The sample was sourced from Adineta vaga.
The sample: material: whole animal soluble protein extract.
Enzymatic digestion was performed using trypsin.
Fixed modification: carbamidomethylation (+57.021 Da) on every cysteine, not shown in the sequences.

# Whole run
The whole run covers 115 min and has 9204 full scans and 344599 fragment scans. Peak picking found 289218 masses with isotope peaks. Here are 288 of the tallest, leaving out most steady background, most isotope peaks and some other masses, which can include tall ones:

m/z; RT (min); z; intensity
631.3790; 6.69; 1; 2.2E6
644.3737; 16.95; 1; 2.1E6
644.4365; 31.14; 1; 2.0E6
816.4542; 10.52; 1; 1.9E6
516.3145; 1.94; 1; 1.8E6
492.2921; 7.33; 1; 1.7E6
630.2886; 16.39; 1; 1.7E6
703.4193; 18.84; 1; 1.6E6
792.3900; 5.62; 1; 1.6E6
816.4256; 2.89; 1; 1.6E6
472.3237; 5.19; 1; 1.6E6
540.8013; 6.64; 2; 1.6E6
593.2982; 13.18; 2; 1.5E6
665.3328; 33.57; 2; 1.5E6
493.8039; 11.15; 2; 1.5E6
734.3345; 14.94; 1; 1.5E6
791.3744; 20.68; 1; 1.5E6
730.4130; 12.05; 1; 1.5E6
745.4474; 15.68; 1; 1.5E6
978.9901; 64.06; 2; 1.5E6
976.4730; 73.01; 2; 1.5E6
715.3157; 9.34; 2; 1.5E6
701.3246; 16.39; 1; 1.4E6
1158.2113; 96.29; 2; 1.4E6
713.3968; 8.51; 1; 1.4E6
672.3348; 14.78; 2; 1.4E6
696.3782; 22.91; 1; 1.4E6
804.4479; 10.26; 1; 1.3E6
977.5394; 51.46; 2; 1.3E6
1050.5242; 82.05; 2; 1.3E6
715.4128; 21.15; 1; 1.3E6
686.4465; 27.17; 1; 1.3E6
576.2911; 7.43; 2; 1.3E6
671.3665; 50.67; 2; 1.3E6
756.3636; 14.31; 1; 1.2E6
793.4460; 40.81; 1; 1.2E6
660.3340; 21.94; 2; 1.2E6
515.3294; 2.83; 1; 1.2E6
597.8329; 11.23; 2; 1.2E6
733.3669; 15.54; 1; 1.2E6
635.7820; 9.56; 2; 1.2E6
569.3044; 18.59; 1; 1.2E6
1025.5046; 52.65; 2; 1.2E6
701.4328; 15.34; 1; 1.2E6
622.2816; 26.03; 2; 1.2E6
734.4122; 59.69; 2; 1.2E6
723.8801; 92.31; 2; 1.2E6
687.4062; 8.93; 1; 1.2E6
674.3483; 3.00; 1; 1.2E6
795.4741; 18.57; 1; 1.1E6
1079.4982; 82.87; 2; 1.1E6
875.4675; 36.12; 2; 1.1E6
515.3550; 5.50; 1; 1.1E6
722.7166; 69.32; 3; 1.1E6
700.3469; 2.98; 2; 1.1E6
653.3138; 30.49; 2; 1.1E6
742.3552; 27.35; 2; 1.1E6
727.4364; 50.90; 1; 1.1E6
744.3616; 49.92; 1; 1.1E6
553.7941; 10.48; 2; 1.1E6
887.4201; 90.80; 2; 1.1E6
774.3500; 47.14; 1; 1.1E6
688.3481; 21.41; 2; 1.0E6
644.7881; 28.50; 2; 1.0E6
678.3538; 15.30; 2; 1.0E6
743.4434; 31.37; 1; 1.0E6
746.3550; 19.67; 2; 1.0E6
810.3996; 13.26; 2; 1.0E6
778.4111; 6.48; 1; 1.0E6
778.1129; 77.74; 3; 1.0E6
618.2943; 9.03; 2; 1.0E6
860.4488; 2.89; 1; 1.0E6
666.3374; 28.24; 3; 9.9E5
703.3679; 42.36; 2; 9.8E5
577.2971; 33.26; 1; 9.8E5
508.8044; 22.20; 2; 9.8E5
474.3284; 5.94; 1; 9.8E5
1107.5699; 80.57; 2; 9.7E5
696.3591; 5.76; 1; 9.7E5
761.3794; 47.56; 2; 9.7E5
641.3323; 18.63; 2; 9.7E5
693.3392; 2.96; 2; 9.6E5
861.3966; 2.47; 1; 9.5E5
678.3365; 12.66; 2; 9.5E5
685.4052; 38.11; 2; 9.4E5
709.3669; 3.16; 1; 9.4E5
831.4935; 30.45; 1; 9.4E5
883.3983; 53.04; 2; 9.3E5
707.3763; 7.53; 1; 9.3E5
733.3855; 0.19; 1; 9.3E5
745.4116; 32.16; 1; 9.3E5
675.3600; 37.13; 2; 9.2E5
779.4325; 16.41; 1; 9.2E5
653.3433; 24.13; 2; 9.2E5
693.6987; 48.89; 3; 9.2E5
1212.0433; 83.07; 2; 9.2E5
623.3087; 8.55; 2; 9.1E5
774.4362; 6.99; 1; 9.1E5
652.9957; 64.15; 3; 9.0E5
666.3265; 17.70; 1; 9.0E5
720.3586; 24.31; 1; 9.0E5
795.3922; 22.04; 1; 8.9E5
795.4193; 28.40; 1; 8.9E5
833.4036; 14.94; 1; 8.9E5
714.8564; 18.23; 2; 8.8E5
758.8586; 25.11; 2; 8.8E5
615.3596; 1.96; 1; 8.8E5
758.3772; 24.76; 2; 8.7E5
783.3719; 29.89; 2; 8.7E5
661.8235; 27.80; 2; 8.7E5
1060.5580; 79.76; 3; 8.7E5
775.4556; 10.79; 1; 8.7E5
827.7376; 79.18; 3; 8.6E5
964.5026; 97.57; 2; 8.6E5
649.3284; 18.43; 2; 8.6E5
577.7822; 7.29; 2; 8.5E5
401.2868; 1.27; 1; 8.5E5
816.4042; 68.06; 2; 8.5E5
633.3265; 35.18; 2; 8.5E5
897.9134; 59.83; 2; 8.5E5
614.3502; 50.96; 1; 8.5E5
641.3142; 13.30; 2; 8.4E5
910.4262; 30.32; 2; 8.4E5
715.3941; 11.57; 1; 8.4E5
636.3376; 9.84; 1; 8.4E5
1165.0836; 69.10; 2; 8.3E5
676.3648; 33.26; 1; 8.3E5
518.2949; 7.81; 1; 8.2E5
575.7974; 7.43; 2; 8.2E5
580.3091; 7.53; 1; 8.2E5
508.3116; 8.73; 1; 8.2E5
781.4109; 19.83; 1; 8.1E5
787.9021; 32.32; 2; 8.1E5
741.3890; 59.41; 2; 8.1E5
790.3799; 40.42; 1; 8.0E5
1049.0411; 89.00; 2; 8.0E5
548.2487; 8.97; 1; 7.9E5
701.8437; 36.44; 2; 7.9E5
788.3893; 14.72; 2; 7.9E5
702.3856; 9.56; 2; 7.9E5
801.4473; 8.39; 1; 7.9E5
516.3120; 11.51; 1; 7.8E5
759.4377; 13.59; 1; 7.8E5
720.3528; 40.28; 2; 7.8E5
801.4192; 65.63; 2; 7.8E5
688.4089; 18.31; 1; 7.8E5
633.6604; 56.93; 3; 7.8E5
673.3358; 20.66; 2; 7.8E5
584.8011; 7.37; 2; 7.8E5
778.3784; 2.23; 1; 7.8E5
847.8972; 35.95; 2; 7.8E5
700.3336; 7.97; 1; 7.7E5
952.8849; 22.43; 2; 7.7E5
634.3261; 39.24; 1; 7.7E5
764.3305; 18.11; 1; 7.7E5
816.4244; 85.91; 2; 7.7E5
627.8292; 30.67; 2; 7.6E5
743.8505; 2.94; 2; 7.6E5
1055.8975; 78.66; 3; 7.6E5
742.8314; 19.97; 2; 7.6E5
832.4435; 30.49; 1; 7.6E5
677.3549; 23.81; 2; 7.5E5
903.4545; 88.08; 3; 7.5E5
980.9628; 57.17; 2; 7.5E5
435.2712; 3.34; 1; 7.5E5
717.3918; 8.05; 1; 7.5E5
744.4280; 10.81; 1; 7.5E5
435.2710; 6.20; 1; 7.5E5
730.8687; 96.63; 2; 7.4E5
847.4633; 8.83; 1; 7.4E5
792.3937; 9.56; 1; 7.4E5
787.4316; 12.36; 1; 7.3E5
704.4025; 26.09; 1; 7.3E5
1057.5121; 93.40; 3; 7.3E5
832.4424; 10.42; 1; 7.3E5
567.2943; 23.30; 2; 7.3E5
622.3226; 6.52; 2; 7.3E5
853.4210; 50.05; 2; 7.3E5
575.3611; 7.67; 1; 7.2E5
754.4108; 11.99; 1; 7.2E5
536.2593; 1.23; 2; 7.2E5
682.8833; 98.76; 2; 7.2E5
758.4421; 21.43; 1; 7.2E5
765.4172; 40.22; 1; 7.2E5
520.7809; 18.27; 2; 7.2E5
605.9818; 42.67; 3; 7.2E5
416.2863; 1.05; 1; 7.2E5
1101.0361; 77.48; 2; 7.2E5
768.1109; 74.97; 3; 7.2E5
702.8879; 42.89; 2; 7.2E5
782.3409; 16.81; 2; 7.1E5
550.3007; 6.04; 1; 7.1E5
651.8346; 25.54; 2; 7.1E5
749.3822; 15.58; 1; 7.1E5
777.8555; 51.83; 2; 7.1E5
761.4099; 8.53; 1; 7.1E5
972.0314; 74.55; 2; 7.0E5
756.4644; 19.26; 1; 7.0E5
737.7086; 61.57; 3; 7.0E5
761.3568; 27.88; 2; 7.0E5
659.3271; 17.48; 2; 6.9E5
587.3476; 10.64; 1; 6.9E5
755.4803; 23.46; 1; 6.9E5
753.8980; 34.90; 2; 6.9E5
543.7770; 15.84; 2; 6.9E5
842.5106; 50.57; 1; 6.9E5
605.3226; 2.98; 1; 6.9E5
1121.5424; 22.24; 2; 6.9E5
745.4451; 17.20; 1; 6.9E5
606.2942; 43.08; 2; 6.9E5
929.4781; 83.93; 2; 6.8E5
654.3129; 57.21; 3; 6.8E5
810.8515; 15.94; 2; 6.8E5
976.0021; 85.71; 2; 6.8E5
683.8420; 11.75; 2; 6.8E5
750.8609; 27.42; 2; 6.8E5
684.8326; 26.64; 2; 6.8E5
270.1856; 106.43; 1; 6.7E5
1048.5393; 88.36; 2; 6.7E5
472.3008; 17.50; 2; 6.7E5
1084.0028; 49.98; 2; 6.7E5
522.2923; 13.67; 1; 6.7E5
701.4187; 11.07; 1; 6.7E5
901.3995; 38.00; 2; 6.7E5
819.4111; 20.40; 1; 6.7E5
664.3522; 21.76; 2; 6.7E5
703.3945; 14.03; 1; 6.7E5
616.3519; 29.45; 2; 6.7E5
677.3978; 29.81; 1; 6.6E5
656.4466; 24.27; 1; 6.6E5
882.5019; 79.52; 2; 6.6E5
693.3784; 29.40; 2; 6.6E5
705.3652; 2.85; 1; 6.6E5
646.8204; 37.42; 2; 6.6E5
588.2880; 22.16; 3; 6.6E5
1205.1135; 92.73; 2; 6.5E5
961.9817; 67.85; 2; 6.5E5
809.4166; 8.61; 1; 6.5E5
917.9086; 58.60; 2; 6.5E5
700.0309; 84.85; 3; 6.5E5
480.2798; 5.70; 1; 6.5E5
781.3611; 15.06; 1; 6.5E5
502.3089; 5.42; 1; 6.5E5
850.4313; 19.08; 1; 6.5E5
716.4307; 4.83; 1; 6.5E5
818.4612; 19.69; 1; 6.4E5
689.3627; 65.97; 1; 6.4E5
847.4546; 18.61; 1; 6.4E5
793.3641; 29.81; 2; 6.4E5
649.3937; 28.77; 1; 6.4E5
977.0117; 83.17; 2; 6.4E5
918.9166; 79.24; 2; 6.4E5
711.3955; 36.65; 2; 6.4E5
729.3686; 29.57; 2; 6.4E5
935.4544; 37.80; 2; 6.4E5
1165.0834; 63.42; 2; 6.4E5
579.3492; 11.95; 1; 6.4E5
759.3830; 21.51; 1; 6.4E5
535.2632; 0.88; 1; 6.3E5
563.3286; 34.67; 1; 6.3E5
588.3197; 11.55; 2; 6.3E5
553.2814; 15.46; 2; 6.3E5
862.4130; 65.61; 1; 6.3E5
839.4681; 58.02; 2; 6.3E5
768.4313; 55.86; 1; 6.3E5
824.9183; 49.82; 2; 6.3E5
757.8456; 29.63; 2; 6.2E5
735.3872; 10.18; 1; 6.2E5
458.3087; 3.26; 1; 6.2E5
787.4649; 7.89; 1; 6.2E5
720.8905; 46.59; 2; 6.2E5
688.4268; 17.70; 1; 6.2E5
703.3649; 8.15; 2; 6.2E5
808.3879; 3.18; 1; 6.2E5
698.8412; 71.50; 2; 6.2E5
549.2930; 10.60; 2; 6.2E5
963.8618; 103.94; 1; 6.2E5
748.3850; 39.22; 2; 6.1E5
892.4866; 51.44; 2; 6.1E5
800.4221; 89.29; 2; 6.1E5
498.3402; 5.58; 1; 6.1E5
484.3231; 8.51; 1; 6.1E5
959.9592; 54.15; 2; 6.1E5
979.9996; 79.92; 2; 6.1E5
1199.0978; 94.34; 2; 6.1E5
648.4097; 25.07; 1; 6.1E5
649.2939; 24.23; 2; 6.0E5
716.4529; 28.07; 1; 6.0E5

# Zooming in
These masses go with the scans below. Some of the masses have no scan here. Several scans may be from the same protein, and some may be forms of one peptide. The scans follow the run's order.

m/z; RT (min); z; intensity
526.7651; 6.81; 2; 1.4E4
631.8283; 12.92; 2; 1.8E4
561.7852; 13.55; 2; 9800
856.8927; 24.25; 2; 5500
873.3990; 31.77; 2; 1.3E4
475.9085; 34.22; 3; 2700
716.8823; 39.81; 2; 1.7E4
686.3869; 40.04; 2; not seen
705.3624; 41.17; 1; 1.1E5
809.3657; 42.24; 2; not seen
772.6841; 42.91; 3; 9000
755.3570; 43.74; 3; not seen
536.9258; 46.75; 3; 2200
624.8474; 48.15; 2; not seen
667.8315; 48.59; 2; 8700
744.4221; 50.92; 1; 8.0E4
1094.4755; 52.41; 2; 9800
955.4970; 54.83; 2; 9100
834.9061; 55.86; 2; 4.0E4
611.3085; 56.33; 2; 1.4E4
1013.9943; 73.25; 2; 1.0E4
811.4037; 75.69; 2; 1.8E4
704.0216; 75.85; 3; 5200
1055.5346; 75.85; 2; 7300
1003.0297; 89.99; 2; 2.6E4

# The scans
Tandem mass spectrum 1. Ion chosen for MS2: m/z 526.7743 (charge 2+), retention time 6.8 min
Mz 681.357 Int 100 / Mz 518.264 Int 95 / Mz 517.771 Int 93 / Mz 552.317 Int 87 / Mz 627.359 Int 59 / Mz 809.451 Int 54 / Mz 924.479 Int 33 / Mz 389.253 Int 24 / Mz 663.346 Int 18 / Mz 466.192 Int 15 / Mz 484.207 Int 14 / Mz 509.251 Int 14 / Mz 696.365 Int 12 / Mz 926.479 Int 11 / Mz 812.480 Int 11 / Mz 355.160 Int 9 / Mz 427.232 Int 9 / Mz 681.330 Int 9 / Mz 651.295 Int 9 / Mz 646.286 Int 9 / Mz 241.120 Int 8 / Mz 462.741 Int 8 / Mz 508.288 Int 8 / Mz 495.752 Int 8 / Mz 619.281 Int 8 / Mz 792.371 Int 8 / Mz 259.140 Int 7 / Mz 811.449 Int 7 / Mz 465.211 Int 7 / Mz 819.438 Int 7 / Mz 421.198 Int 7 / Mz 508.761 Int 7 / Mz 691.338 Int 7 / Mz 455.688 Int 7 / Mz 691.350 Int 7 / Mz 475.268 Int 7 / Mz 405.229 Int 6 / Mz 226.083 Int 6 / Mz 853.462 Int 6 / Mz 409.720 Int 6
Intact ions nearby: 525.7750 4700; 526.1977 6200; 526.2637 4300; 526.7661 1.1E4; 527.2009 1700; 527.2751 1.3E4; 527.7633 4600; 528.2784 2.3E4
Fragment assignments:
y5	681.357
precursor-17^2	518.264
precursor-18^2	517.771
y4	552.317
y6	809.451
y7	924.479
y3	389.253
y5-18	663.346
b4-17	484.207
b3-17	355.160
b5-18	646.286
y7^2	462.741
y2-17	259.140
y6^2	405.229
b2-18	226.083
Proposed peptide: QDKEYLTR
Confidence: probable, 95%
Also possible: -
Protein: Progesterone-induced-blocking factor 1 (EDS130_LOCUS16313, A0A814FIN1, Adineta ricciae)

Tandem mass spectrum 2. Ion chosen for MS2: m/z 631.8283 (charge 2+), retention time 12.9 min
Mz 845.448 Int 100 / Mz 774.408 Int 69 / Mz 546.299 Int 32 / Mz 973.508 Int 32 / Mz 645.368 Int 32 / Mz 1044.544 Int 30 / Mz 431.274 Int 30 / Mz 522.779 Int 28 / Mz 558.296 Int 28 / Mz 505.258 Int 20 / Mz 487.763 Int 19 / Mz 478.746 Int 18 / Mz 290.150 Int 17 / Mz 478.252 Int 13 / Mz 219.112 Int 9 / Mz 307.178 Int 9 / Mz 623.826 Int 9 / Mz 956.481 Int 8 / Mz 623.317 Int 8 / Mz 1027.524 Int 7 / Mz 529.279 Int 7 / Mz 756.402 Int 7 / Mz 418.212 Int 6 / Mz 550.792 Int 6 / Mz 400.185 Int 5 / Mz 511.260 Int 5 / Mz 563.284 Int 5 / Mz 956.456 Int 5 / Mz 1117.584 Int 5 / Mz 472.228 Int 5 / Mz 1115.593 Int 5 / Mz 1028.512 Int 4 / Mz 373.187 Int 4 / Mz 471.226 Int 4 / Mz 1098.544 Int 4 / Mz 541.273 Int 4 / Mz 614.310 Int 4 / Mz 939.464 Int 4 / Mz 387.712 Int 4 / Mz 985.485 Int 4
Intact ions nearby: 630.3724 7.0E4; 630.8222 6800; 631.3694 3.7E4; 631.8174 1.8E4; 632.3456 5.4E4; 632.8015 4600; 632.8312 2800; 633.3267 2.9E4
Fragment assignments:
y7	845.448
y6	774.408
y4	546.299
y8	973.508
y5	645.368
y9	1044.544
y3	431.274
y9^2	522.779
y10^2	558.296
y8-17^2	478.746
b3	290.150
y8-18^2	478.252
b2	219.112
y8-17	956.481
precursor-17^2	623.317
y9-17	1027.524
y4-17	529.279
y6-18	756.402
b4	418.212
internal AQAE	400.185
y10	1115.593
y10-17	1098.544
y6^2	387.712
Proposed peptide: FAAQAEVDKQR
Confidence: secure, 99%
Also possible: -
Protein: HMG box domain-containing protein (EDS130_LOCUS10704, A0A814AX72, Adineta ricciae)

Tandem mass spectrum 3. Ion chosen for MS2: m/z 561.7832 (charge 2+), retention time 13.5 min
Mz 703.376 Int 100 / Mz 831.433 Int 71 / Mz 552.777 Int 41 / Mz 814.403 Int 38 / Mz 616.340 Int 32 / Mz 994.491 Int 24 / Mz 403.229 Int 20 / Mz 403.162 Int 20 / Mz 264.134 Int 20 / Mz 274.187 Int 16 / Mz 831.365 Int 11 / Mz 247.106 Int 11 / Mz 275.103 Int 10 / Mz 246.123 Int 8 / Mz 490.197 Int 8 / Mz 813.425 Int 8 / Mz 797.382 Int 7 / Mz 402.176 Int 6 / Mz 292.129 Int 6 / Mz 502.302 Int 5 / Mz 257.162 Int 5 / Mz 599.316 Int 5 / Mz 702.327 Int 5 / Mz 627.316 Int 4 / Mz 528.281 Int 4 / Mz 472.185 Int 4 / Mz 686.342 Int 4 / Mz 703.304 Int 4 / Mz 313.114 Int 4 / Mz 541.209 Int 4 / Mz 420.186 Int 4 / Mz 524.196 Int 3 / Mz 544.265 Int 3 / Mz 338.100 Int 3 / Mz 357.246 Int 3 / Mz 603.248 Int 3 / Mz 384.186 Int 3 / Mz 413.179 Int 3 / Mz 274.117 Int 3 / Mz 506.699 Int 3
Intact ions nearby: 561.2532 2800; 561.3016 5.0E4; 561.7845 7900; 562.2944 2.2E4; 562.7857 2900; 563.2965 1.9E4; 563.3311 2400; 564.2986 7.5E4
Fragment assignments:
y6	703.376
y7	831.433
precursor-18^2	552.777
y7-17	814.403
y5	616.340
y8	994.491
y3	403.229
b3-17	403.162
a2	264.134
y2	274.187
b7-18	831.365
b2-17	275.103
b4-17	490.197
y7-18	813.425
b3-18	402.176
b2	292.129
y4	502.302
y2-17	257.162
y5-17	599.316
b6-18	702.327
y6-17	686.342
b6-17	703.304
b3	420.186
b5-18	603.248
b2-18	274.117
Proposed peptide: QYQSNVEVR
Confidence: secure, 99%
Also possible: -
Protein: Progesterone-induced-blocking factor 1 (EDS130_LOCUS16313, A0A814FIN1, Adineta ricciae)

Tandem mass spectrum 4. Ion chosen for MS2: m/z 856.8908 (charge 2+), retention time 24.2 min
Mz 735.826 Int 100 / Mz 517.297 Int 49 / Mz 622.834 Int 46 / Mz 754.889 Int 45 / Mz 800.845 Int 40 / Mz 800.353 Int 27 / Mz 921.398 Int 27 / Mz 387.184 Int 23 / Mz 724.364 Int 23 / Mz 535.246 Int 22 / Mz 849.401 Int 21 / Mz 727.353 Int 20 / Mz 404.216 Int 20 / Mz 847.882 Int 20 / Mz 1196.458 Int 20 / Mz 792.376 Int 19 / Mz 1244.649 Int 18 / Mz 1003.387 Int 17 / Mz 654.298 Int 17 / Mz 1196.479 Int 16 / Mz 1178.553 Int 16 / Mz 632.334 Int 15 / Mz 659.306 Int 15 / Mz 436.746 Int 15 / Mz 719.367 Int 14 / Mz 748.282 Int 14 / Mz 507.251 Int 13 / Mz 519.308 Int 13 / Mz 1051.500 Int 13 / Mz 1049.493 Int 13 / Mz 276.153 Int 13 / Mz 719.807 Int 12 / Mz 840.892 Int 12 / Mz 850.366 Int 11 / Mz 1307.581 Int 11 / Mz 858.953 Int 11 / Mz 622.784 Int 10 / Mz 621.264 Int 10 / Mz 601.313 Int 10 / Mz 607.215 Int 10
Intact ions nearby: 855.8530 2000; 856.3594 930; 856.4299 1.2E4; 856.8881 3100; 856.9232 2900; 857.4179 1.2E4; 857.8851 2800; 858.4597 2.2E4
Fragment assignments:
y11^2	735.826
y4	517.297
y12^2	800.353
y7	921.398
y3-17	387.184
b4	535.246
y3	404.216
precursor-18^2	847.882
b6	792.376
y10^2	654.298
b9	1196.479
y9	1178.553
y5	632.334
y8	1049.493
y2	276.153
y10	1307.581
Proposed peptide: IEYEEKCEDLQEK
Confidence: secure, 99%
Also possible: -
Protein: Progesterone-induced-blocking factor 1 (EDS130_LOCUS16313, A0A814FIN1, Adineta ricciae)

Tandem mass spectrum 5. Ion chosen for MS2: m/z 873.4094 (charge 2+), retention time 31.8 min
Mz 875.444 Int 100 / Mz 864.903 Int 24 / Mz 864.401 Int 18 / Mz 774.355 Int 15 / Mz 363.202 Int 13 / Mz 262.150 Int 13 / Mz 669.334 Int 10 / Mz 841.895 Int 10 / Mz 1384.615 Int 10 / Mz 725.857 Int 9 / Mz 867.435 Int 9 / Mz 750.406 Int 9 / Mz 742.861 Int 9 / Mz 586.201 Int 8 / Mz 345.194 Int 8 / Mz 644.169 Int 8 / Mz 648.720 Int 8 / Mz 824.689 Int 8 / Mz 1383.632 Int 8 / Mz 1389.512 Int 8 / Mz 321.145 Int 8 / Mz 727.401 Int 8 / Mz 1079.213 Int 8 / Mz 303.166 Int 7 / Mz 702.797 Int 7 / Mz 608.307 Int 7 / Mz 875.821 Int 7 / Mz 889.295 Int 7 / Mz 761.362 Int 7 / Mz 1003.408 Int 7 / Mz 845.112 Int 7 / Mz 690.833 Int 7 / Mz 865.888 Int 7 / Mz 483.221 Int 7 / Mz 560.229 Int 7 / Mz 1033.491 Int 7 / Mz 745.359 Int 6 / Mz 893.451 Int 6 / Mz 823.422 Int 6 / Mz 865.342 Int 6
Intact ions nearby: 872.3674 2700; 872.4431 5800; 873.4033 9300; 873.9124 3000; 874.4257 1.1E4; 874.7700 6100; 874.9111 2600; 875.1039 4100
Fragment assignments:
precursor-17^2	864.903
precursor-18^2	864.401
b3	363.202
b3-18	345.194
y12	1383.632
Proposed peptide: KAYPNENANFSEFSK
Confidence: uncertain, 60%
Also possible: -
Protein: HMG box domain-containing protein (EDS130_LOCUS10704, A0A814AX72, Adineta ricciae), if the peptide is right

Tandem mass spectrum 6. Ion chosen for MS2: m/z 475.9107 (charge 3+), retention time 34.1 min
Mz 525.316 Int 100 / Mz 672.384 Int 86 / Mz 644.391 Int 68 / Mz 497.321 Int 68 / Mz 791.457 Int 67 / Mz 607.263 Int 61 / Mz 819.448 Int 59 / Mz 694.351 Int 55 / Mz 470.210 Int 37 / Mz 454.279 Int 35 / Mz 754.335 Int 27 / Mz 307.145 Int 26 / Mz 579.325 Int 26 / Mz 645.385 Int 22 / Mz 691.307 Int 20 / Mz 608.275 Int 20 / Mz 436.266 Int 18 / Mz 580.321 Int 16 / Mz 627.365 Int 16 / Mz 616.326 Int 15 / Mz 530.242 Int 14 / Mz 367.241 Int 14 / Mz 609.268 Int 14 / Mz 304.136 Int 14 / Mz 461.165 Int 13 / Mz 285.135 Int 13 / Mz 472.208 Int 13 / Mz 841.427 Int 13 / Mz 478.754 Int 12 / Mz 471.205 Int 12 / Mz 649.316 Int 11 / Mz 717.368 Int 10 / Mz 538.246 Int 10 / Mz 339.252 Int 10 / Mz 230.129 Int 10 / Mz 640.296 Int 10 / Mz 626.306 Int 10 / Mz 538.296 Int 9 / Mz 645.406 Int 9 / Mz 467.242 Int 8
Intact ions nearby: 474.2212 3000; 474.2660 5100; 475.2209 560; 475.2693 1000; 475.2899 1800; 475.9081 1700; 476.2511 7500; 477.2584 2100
Fragment assignments:
b5	525.316
b6	672.384
a6	644.391
a5	497.321
a7	791.457
y4	607.263
b7	819.448
y3	470.210
b4	454.279
y5	754.335
y2	307.145
b4-18	436.266
y8^2	530.242
b3	367.241
y4^2	304.136
internal FH	285.135
b8^2	478.754
a3	339.252
b10^2	640.296
y10-18^2	626.306
Proposed peptide: RPLSAFFHYCK
Confidence: secure, 99%
Also possible: -
Protein: HMG box domain-containing protein (EDS130_LOCUS10704, A0A814AX72, Adineta ricciae)

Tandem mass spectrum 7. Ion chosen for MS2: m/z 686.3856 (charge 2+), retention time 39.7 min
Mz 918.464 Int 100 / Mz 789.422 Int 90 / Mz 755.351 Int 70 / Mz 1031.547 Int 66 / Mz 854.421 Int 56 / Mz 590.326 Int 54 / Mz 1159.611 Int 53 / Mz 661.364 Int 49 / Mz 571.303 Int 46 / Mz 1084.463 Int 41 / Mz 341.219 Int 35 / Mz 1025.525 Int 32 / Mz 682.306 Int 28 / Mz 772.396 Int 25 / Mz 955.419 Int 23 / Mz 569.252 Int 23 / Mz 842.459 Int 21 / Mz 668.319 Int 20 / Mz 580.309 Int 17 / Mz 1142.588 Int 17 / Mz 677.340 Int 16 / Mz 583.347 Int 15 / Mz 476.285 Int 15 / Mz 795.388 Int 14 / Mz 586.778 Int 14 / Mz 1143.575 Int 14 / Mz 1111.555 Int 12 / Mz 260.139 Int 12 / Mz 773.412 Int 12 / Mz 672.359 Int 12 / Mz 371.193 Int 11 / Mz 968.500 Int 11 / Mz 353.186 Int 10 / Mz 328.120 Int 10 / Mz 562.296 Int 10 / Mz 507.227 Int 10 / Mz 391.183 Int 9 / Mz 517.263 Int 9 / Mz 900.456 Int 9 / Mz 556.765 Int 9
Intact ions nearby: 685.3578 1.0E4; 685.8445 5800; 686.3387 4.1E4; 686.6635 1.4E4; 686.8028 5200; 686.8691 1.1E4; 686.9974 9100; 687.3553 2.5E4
Fragment assignments:
y8	918.464
y7	789.422
y9	1031.547
y5	590.326
y10	1159.611
y6	661.364
y10-18^2	571.303
b3	341.219
y7-17	772.396
y10^2	580.309
y10-17	1142.588
b5	583.347
y4	476.285
internal QLE	371.193
y8-18	900.456
Proposed peptide: VIQLEQANTSLR
Confidence: secure, 99%
Also possible: -
Protein: Progesterone-induced-blocking factor 1 (EDS130_LOCUS16313, A0A814FIN1, Adineta ricciae)

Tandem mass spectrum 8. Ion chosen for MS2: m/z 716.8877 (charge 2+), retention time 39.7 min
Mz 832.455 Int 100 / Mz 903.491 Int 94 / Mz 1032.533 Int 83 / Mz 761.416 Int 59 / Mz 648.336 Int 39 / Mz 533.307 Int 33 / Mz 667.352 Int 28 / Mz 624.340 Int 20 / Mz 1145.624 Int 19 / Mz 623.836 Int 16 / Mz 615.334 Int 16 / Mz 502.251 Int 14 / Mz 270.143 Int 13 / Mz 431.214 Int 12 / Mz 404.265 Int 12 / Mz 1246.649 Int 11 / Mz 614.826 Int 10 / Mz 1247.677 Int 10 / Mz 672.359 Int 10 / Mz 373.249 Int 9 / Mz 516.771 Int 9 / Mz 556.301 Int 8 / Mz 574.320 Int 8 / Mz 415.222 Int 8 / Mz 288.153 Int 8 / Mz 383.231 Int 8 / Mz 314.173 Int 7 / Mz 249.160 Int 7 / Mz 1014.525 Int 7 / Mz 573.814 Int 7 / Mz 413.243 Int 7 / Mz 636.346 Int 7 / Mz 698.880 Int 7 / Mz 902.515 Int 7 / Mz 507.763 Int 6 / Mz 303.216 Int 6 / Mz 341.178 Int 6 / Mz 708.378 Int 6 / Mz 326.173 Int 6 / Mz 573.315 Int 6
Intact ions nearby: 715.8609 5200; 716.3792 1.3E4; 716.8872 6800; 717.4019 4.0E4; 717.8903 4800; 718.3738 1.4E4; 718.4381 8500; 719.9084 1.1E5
Fragment assignments:
y7	832.455
y8	903.491
y9	1032.533
y6	761.416
y5	648.336
y4	533.307
y10	1145.624
b3-18	270.143
y3	404.265
b7	672.359
y9^2	516.771
y10^2 M+2	574.320
b3	288.153
b4-18	383.231
internal LEA	314.173
y9-18	1014.525
y10^2 M+1	573.814
y9-18^2	507.763
y2	303.216
precursor-17^2	708.378
y10^2	573.315
Proposed peptide: ISSLEAALDETKR
Confidence: secure, 99%
Also possible: -
Protein: a variant or close relative of Progesterone-induced-blocking factor 1 (EDS130_LOCUS16313, A0A814FIN1, Adineta ricciae)

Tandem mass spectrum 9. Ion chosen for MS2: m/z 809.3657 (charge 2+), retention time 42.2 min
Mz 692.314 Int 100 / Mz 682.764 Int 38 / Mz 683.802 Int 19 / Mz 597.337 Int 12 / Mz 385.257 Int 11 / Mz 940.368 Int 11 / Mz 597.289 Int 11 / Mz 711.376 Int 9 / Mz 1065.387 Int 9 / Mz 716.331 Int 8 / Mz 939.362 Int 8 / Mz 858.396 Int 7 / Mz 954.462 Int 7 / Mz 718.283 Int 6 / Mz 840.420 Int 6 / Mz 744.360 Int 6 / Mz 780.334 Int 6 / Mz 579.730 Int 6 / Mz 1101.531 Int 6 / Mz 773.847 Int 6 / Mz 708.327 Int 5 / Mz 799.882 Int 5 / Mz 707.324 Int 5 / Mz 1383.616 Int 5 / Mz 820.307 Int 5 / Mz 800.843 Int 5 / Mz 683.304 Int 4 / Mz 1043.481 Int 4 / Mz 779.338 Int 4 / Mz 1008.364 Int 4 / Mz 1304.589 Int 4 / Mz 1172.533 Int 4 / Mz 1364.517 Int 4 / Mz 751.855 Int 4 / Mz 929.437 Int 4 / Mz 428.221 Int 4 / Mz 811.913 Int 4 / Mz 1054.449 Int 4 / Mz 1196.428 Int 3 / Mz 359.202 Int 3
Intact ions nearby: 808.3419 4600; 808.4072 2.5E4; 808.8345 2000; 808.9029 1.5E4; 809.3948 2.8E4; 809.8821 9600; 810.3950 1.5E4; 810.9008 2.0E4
Fragment assignments:
y12^2	692.314
y12-17^2	683.802
y5	597.289
y7	858.396
y6	744.360
y13^2	773.847
y12	1383.616
precursor-17^2	800.843
y12-18^2	683.304
y9	1043.481
y10	1172.533
y8	929.437
Proposed peptide: AYPNENANFSEFSK
Confidence: secure, 99%
Also possible: -
Protein: HMG box domain-containing protein (EDS130_LOCUS10704, A0A814AX72, Adineta ricciae)

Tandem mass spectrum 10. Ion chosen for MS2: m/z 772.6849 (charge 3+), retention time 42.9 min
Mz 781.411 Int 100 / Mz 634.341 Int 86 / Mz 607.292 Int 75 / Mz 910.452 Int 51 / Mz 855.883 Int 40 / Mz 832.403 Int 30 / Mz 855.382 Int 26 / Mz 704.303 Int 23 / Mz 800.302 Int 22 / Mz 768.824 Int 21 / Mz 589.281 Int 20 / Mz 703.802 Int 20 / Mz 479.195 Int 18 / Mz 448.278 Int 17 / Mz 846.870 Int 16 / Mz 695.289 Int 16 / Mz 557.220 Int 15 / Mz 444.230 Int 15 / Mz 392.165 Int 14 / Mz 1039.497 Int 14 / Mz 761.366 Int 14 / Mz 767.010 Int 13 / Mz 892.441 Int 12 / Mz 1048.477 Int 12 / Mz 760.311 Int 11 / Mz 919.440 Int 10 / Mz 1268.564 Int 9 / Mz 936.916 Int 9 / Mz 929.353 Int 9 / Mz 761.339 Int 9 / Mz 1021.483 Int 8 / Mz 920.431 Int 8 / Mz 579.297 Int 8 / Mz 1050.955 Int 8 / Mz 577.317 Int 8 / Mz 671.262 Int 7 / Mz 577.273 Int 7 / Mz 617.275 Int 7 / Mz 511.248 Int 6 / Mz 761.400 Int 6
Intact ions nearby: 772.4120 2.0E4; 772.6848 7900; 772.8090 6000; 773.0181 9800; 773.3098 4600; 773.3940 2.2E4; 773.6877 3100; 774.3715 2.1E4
Fragment assignments:
b5	607.292
y16^2 M+1	855.883
b8	832.403
y16^2	855.382
b5-18	589.281
internal SPMY	479.195
y4	448.278
y16-17^2	846.870
internal PGASED	557.220
b4	444.230
internal PMY	392.165
y9	1039.497
b7	761.366
precursor-17^3	767.010
b10	1048.477
b9	919.440
y11	1268.564
y17^2	936.916
y9-18	1021.483
a5	579.297
y19^2	1050.955
y5	577.317
y10^2	577.273
internal PMYPGA	617.275
y9-18^2	511.248
Proposed peptide: KSPMYPGASEDNDEFAESTLK
Confidence: favoured, 70%
Also possible: KSPMYPGASEDNEDFAESTLK - outside chance, 25%
Protein: FH2 domain-containing protein (KXQ929_LOCUS1361, A0A818IHB7, Adineta steineri), if the peptide is right

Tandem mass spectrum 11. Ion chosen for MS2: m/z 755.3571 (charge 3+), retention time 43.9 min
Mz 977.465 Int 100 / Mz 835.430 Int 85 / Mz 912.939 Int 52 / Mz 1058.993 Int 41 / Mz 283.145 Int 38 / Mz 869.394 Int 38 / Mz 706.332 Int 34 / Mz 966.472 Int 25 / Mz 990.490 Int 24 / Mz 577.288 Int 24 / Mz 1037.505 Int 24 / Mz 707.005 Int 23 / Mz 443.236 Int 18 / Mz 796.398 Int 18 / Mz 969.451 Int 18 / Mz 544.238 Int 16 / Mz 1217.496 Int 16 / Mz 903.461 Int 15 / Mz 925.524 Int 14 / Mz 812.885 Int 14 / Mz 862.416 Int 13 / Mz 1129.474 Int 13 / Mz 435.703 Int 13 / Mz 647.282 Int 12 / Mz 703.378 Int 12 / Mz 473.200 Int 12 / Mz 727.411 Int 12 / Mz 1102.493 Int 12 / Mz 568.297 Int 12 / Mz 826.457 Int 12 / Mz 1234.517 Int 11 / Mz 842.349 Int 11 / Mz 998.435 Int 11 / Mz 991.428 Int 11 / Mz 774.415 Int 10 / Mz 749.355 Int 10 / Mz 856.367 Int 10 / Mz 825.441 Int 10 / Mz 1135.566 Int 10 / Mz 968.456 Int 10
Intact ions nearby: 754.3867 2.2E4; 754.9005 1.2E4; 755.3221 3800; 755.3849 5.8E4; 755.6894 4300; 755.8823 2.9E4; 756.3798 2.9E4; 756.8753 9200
Fragment assignments:
y15^2	977.465
y14^2	912.939
y16^2	1058.993
a2	283.145
y6	869.394
y5	706.332
y4	577.288
b6	796.398
y12^2	812.885
y13^2	862.416
y8	1129.474
b9^2	568.297
y7	998.435
precursor-18^3	749.355
b9	1135.566
y15-18^2	968.456
Proposed peptide: FYETVRPIEMEYENCKR
Confidence: secure, 99%
Also possible: -
Protein: Progesterone-induced-blocking factor 1 (EDS130_LOCUS16313, A0A814FIN1, Adineta ricciae)

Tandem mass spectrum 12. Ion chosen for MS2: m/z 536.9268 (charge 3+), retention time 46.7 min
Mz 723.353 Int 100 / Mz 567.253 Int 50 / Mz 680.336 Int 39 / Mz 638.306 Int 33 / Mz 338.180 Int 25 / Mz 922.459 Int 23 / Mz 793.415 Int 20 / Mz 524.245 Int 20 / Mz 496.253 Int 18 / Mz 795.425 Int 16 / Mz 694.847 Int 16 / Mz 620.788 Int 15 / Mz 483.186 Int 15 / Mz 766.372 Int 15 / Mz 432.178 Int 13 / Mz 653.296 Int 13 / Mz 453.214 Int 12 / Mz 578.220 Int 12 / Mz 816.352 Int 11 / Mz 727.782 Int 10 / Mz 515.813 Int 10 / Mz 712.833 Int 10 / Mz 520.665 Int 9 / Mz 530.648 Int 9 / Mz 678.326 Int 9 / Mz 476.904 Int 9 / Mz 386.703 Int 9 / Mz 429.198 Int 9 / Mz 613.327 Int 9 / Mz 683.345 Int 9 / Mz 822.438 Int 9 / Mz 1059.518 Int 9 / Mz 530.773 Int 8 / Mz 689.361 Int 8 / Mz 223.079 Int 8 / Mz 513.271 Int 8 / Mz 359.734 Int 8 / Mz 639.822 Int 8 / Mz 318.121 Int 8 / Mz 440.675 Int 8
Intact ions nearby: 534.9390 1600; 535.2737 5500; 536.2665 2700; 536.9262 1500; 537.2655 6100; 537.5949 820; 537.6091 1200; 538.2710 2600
Fragment assignments:
y12^2	723.353
y4	567.253
y5	680.336
y10^2	638.306
y2	338.180
y7	922.459
y6	793.415
y11^2	694.847
internal SEHE	483.186
y3	453.214
b7	816.352
y8	1059.518
Proposed peptide: YGLSEHELLNDYR
Confidence: secure, 99%
Also possible: -
Protein: Uncharacterized protein (JYZ213_LOCUS3196, A0A813Q8B9, Adineta steineri)

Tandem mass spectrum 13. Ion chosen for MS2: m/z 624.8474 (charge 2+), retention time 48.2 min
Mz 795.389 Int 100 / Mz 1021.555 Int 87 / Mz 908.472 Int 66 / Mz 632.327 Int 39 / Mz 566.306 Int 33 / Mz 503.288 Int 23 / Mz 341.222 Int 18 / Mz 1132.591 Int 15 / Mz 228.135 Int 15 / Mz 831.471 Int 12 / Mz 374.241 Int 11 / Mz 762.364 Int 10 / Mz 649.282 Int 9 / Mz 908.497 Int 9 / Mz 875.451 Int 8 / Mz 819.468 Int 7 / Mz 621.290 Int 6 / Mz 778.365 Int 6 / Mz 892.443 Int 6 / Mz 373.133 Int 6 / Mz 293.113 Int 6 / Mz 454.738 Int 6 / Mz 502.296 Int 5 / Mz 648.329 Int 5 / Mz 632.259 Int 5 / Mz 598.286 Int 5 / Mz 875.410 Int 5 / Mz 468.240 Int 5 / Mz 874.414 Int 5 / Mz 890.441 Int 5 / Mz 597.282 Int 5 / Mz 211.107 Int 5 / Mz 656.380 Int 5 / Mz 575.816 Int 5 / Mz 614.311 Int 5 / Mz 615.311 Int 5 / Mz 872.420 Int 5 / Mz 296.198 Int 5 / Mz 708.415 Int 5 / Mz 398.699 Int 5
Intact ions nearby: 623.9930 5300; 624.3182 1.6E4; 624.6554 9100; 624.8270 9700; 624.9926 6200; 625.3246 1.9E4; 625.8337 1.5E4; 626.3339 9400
Fragment assignments:
y6	795.389
y8	1021.555
y7	908.472
y5	632.327
y9-18^2	566.306
y4	503.288
b3	341.222
y9-17	1132.591
b2	228.135
y3	374.241
b7	875.451
y6-17	778.365
internal EEN	373.133
internal YE	293.113
y7^2	454.738
b2-17	211.107
y5-18	614.311
Proposed peptide: VQLLYEENLK
Confidence: probable, 95%
Also possible: -
Protein: Progesterone-induced-blocking factor 1 (EDS130_LOCUS16313, A0A814FIN1, Adineta ricciae)

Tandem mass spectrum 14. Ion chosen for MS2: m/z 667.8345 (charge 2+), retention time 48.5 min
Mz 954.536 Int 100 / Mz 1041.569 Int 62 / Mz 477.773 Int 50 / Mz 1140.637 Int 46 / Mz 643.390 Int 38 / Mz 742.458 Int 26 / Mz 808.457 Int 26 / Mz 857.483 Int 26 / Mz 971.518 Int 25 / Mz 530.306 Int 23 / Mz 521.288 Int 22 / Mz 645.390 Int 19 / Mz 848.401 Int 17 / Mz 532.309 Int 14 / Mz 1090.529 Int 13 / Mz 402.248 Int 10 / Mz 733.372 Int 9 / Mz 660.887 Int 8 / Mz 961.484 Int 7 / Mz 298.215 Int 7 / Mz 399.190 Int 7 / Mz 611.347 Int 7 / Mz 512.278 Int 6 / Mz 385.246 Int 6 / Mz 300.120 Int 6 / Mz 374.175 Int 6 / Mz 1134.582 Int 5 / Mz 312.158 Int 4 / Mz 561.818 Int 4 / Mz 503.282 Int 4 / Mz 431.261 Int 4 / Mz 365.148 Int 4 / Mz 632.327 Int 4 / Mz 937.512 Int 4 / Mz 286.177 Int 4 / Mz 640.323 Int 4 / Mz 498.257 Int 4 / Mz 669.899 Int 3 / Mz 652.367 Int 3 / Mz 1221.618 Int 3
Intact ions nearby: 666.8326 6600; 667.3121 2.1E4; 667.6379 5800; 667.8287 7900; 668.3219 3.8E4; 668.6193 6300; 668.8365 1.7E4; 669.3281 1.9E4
Fragment assignments:
y7	848.401
y9	1090.529
y6	733.372
y8	961.484
b3	374.175
y4	503.282
y5	632.327
Proposed peptide: LMEIDTELNEK
Confidence: probable, 90%
Also possible: -
Protein: Progesterone-induced-blocking factor 1 (EDS130_LOCUS16313, A0A814FIN1, Adineta ricciae)

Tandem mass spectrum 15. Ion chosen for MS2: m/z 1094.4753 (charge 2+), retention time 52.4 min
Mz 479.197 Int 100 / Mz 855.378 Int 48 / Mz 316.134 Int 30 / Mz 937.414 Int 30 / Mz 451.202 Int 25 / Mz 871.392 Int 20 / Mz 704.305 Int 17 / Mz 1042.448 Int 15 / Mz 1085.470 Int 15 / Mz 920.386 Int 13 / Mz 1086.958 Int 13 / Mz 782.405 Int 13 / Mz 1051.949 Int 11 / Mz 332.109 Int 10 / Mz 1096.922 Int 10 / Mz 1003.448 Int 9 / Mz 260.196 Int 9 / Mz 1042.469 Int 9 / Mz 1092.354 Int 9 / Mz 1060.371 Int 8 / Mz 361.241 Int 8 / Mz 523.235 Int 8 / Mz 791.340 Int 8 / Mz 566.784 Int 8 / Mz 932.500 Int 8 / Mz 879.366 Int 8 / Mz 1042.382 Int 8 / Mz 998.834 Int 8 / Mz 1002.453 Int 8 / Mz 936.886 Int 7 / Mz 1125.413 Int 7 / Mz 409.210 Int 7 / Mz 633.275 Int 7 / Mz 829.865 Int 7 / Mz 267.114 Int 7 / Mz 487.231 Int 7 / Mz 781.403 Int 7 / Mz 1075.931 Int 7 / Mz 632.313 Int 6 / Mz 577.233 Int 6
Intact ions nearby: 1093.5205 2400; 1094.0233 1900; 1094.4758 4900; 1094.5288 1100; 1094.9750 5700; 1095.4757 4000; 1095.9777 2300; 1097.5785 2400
Fragment assignments:
b4	479.197
y16^2	855.378
b3	316.134
a4	451.202
b7	704.305
y19-17^2	1042.448
precursor-18^2	1085.470
b9	920.386
internal SED	332.109
y2	260.196
y3	361.241
b8	791.340
b6	633.275
Proposed peptide: SPMYPGASEDNDEFAESTLK
Confidence: probable, 85%
Also possible: -
Protein: FH2 domain-containing protein (KXQ929_LOCUS1361, A0A818IHB7, Adineta steineri)

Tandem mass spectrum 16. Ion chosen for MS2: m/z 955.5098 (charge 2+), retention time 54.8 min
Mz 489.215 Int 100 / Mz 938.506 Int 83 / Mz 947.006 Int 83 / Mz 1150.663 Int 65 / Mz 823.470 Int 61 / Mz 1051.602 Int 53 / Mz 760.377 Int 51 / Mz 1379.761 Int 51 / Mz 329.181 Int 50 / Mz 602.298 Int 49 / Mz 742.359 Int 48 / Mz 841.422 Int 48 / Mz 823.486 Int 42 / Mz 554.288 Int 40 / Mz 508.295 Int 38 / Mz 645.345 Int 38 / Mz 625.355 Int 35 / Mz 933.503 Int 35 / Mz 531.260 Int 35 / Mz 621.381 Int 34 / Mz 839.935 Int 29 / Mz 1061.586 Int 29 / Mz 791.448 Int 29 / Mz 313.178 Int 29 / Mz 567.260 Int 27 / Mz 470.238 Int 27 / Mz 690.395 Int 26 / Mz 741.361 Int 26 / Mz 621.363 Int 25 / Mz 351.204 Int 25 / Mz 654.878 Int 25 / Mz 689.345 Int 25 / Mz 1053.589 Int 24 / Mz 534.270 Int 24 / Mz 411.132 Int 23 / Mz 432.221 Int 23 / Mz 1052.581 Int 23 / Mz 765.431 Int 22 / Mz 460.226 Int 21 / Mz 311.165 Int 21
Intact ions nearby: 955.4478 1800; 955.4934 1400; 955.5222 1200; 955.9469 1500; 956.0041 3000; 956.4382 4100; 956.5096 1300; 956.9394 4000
Fragment assignments:
y8	938.506
precursor-17^2	947.006
y10	1150.663
y9	1051.602
b8	760.377
y13	1379.761
b3	329.181
b6	602.298
b8-18	742.359
b9-18	841.422
y7	823.486
y4	508.295
b5	531.260
y5	621.381
y16-17^2	839.935
y13^2	690.395
y12^2	654.878
b4	460.226
Proposed peptide: ITNMAAGTVIDTTIVHPR
Confidence: secure, 99%
Also possible: -
Protein: Uncharacterized protein (EDS130_LOCUS3853, A0A813RFR2, Adineta ricciae)

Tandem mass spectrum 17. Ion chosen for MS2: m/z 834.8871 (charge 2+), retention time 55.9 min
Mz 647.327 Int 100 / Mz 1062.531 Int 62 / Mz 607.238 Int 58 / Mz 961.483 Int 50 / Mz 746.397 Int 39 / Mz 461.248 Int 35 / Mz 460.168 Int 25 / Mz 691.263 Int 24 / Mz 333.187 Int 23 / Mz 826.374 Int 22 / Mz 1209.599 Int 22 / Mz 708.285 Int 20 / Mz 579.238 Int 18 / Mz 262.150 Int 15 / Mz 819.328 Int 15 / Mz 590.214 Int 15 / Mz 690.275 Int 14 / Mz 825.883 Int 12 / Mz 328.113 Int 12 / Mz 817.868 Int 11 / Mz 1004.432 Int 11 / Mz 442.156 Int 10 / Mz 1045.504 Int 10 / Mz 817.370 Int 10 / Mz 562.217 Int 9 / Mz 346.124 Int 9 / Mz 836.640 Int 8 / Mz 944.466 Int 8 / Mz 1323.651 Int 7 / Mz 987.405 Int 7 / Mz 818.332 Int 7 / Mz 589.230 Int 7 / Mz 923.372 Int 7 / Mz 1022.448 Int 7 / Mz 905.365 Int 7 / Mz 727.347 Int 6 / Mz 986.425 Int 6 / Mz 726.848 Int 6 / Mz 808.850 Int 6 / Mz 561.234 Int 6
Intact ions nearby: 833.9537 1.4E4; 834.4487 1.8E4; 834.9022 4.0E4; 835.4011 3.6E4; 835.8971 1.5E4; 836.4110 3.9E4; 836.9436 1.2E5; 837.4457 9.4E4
Fragment assignments:
y5	647.327
y9	1062.531
b5	607.238
y8	961.483
y6	746.397
y4	461.248
b4	460.168
b6-17	691.263
y3	333.187
precursor-17^2	826.374
y10	1209.599
b6	708.285
a5	579.238
y2	262.150
b7-17	819.328
b5-17	590.214
b6-18	690.275
precursor-18^2	825.883
b3-18	328.113
b9-18	1004.432
b4-18	442.156
y9-17	1045.504
b3	346.124
y8-17	944.466
y11	1323.651
b7-18	818.332
b5-18	589.230
b8	923.372
b9	1022.448
b8-18	905.365
y12^2 M+1	727.347
y12^2	726.848
Proposed peptide: DTENFTQSVWQASR
Confidence: secure, 99%
Also possible: -
Protein: FH2 domain-containing protein (KXQ929_LOCUS1361, A0A818IHB7, Adineta steineri)

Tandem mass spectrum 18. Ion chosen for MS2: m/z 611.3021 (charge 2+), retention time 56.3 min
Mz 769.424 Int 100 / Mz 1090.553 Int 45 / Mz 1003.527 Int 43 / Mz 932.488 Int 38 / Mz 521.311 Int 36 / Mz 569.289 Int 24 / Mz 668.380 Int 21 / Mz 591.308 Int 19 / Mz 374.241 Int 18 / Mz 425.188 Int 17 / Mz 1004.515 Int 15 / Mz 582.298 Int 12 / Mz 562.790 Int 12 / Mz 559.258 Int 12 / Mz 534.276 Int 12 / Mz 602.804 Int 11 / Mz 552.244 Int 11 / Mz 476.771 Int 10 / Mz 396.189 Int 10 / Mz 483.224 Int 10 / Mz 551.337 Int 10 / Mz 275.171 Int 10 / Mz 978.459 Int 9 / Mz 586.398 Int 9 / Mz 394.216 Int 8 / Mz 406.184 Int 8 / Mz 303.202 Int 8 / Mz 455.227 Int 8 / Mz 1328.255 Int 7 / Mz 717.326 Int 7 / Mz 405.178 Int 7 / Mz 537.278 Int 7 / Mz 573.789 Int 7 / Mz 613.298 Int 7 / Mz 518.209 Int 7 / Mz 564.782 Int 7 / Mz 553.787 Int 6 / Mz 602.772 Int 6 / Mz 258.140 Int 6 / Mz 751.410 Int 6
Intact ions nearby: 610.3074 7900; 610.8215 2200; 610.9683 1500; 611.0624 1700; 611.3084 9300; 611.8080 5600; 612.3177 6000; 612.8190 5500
Fragment assignments:
y6	769.424
y9	1090.553
y8	1003.527
y7	932.488
y4	521.311
y5	668.380
y3	374.241
internal YTFF	559.258
internal TFF	396.189
internal AYTF	483.224
y2	275.171
internal FFV	394.216
y6-18	751.410
Proposed peptide: MSAYTFFVQK
Confidence: secure, 99%
Also possible: -
Protein: HMG box domain-containing protein (EDS130_LOCUS10704, A0A814AX72, Adineta ricciae)

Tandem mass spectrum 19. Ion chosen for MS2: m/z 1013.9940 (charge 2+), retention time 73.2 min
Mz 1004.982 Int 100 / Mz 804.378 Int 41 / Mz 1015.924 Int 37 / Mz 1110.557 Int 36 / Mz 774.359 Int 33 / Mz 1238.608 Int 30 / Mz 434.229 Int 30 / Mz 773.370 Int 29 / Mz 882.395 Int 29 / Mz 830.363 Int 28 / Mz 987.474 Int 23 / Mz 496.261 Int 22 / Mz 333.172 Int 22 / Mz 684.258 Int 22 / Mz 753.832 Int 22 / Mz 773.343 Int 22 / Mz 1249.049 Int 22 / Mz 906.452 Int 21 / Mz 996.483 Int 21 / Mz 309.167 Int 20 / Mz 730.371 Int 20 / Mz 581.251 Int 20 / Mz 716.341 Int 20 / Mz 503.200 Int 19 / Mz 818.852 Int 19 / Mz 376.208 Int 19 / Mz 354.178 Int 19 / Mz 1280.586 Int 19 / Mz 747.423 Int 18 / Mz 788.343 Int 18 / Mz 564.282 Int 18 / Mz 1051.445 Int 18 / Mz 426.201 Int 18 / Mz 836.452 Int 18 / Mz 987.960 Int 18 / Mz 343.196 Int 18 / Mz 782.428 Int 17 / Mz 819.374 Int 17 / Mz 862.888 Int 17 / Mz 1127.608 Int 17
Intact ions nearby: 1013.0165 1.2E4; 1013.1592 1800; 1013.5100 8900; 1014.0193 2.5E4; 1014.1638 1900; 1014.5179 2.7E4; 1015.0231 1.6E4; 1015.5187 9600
Fragment assignments: none
Proposed peptide: no confident match

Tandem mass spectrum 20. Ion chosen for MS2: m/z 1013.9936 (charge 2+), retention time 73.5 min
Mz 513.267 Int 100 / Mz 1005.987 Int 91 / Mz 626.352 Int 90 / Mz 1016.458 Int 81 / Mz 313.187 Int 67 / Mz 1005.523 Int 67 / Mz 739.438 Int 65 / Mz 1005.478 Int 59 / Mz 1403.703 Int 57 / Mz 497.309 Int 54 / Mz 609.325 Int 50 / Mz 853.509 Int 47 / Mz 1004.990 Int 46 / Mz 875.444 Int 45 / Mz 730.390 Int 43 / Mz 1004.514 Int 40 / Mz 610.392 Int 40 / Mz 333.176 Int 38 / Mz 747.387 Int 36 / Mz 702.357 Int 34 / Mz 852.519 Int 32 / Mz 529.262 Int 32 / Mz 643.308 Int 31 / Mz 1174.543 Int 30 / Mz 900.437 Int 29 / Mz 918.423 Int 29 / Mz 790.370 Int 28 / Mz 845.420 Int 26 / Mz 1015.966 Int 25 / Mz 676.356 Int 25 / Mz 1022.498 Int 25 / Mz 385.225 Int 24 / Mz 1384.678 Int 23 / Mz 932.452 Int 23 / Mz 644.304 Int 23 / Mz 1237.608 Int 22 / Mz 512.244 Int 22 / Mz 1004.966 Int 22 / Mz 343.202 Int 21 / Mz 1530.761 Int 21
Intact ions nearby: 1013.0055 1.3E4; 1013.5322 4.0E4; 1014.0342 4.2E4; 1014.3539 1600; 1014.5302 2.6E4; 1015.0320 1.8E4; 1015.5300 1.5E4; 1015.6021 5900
Fragment assignments: none
Proposed peptide: no reliable match

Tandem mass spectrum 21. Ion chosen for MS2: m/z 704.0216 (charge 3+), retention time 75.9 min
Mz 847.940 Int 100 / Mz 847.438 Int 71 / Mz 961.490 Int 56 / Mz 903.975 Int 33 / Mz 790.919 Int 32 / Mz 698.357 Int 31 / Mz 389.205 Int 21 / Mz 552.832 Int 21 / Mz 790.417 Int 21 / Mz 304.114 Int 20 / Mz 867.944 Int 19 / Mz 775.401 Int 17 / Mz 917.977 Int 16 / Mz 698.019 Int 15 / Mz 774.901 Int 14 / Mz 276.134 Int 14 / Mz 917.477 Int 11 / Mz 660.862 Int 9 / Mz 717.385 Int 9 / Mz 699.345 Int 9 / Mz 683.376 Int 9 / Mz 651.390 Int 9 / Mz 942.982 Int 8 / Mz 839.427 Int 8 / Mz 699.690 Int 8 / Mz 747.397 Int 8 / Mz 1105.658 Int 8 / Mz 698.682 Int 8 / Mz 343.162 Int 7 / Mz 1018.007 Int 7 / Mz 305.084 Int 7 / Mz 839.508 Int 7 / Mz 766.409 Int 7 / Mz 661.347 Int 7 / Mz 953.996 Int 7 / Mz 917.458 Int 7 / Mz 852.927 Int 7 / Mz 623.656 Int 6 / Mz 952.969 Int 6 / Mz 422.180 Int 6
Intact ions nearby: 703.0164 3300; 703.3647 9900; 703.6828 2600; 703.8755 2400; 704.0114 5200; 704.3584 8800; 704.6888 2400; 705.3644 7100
Fragment assignments:
y14^2 M+1	847.940
y14^2	847.438
y16^2	961.490
y15^2	903.975
y13^2 M+1	790.919
precursor-17^3	698.357
y9^2	552.832
y13^2	790.417
b3	304.114
precursor-18^3	698.019
y5	651.390
internal DIN	343.162
y6	766.409
y16-17^2	952.969
Proposed peptide: STDINSEQMPLKDFIMIK
Confidence: probable, 90%
Also possible: -
Protein: Progesterone-induced-blocking factor 1 (EDS130_LOCUS16313, A0A814FIN1, Adineta ricciae) (or a close relative)

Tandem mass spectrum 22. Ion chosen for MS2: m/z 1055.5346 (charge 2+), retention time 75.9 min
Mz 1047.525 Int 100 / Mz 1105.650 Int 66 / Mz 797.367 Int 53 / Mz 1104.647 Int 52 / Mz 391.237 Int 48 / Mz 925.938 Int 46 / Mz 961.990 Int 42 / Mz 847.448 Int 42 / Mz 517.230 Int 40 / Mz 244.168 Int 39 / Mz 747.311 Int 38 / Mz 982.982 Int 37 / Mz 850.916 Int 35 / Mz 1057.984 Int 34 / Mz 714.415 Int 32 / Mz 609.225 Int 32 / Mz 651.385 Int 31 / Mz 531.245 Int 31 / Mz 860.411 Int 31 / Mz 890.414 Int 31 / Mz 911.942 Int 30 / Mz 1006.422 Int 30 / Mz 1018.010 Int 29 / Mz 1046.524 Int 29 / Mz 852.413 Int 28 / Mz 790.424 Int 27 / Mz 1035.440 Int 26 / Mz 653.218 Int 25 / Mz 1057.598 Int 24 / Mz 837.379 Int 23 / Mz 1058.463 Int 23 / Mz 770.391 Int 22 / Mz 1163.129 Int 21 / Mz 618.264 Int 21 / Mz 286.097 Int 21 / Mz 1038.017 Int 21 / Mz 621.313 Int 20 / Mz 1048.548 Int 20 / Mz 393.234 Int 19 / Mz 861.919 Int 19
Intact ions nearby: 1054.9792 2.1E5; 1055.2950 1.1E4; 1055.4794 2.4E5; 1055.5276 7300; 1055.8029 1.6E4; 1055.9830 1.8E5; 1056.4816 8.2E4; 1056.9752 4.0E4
The same neutral mass as scan 21, at another charge and at about the same time. The peaks in common include scan 21's y5, y13^2 and y14^2.
Fragment assignments:
y9 M+1	1105.650
y9	1104.647
y3	391.237
b16^2	925.938
y14^2	847.448
b7	747.311
internal PLKDFI	714.415
y5	651.385
b5	531.245
b15^2	860.411
b9	1006.422
precursor-18^2	1046.524
y13^2	790.424
b6	618.264
Proposed peptide: STDINSEQMPLKDFIMIK
Confidence: probable, 90%
Also possible: -
Protein: Progesterone-induced-blocking factor 1 (EDS130_LOCUS16313, A0A814FIN1, Adineta ricciae) (or a close relative)

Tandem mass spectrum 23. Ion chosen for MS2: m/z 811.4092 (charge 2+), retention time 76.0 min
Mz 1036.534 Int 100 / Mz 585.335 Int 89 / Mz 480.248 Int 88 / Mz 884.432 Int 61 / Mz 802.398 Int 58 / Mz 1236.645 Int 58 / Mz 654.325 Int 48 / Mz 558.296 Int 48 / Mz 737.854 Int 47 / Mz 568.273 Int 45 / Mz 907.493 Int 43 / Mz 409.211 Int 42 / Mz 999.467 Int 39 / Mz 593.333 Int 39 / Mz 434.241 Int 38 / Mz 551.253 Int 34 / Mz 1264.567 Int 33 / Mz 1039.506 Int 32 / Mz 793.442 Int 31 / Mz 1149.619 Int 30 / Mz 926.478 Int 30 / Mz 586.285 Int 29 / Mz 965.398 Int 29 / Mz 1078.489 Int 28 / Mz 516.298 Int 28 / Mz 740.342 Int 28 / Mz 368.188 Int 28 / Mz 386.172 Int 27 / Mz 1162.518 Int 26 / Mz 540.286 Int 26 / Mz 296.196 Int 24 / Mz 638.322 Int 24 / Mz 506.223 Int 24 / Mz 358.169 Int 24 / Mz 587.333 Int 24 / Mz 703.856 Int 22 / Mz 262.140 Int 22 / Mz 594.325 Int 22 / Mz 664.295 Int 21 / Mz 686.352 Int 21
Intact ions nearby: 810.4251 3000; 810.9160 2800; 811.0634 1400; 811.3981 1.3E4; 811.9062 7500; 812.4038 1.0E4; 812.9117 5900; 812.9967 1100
Fragment assignments:
y9	1036.534
y4	480.248
precursor-18^2	802.398
y11	1236.645
b7-18	568.273
y8	907.493
y3	409.211
y5	593.333
y7	793.442
y10	1149.619
b7	586.285
b5	386.172
y2	262.140
Proposed peptide: GGAAESIENSLLAFDK
Confidence: secure, 99%
Also possible: -
Protein: GP-PDE domain-containing protein (EDS130_LOCUS18480, A0A813QC85, Adineta ricciae)

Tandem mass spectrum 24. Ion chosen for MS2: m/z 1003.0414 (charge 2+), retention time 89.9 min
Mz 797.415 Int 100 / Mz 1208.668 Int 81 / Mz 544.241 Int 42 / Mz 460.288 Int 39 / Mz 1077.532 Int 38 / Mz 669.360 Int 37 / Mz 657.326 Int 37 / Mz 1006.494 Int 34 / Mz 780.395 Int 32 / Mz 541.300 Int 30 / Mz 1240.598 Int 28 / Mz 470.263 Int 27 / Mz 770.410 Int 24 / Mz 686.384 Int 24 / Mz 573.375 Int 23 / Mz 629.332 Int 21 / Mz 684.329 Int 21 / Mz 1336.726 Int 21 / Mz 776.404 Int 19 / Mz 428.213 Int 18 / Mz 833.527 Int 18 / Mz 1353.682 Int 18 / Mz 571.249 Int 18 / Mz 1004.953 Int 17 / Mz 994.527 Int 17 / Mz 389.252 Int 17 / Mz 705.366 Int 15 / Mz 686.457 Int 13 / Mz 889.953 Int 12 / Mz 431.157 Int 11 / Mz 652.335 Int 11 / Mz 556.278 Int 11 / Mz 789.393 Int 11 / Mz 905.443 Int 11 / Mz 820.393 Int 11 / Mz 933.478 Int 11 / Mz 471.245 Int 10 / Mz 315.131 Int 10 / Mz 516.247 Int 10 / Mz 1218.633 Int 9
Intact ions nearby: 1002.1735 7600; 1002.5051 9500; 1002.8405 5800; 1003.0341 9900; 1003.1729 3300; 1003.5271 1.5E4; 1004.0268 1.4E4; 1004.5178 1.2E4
Fragment assignments:
b7	797.415
y10	1208.668
y4	460.288
b6	669.360
b7-17	780.395
b5	541.300
b4	470.263
y5	573.375
y11	1336.726
internal LDQA	428.213
y7	833.527
precursor-17^2	994.527
y3	389.252
y6	686.457
y15^2	889.953
b6-17	652.335
internal DQA	315.131
Proposed peptide: ILDQAQQPYDFLIATIR
Confidence: secure, 99%
Also possible: -
Protein: Progesterone-induced-blocking factor 1 (EDS130_LOCUS16313, A0A814FIN1, Adineta ricciae)

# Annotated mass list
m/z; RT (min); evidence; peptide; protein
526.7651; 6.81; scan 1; QDKEYLTR; Progesterone-induced-blocking factor 1 (A0A814FIN1)
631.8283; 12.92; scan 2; FAAQAEVDKQR; HMG box domain-containing protein (A0A814AX72)
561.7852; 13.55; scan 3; QYQSNVEVR; Progesterone-induced-blocking factor 1 (A0A814FIN1)
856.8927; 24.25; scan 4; IEYEEKCEDLQEK; Progesterone-induced-blocking factor 1 (A0A814FIN1)
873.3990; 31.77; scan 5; KAYPNENANFSEFSK (uncertain); HMG box domain-containing protein (A0A814AX72), if the peptide is right
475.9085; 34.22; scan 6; RPLSAFFHYCK; HMG box domain-containing protein (A0A814AX72)
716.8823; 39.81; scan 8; ISSLEAALDETKR; a variant or close relative of Progesterone-induced-blocking factor 1 (A0A814FIN1)
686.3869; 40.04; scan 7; VIQLEQANTSLR; Progesterone-induced-blocking factor 1 (A0A814FIN1)
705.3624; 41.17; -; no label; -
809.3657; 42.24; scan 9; AYPNENANFSEFSK; HMG box domain-containing protein (A0A814AX72)
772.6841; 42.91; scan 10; KSPMYPGASEDNDEFAESTLK (uncertain); FH2 domain-containing protein (A0A818IHB7), if the peptide is right
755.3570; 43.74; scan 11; FYETVRPIEMEYENCKR; Progesterone-induced-blocking factor 1 (A0A814FIN1)
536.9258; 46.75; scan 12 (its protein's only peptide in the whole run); YGLSEHELLNDYR; Uncharacterized protein (A0A813Q8B9) (rests on one peptide)
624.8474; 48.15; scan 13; VQLLYEENLK; Progesterone-induced-blocking factor 1 (A0A814FIN1)
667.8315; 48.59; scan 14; LMEIDTELNEK; Progesterone-induced-blocking factor 1 (A0A814FIN1)
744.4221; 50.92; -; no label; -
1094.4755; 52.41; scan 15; SPMYPGASEDNDEFAESTLK; FH2 domain-containing protein (A0A818IHB7)
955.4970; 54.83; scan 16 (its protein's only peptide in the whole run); ITNMAAGTVIDTTIVHPR; Uncharacterized protein (A0A813RFR2) (rests on one peptide)
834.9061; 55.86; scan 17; DTENFTQSVWQASR; FH2 domain-containing protein (A0A818IHB7)
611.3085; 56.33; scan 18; MSAYTFFVQK; HMG box domain-containing protein (A0A814AX72)
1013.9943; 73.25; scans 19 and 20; no label; -
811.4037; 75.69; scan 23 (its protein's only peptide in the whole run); GGAAESIENSLLAFDK; GP-PDE domain-containing protein (A0A813QC85) (rests on one peptide)
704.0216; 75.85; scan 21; STDINSEQMPLKDFIMIK; Progesterone-induced-blocking factor 1 (A0A814FIN1) (or a close relative)
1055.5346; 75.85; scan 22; STDINSEQMPLKDFIMIK; Progesterone-induced-blocking factor 1 (A0A814FIN1) (or a close relative)
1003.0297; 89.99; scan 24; ILDQAQQPYDFLIATIR; Progesterone-induced-blocking factor 1 (A0A814FIN1)

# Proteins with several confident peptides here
- Scans 1, 3, 4, 7, 8, 11, 13, 14, 21, 22 and 24: 10 peptides of Progesterone-induced-blocking factor 1 (EDS130_LOCUS16313, A0A814FIN1, Adineta ricciae) or of its close relatives.
- Scans 2, 6, 9 and 18: 4 peptides of HMG box domain-containing protein (EDS130_LOCUS10704, A0A814AX72, Adineta ricciae). These scans cover residues 87-96, 104-117, 134-144 and 170-180 of its 415 residues. Scan 5 may belong here too.
- Scans 15 and 17: 2 peptides of FH2 domain-containing protein (KXQ929_LOCUS1361, A0A818IHB7, Adineta steineri). These scans cover residues 308-327 and 416-429 of its 471 residues. Scan 10 may belong here too.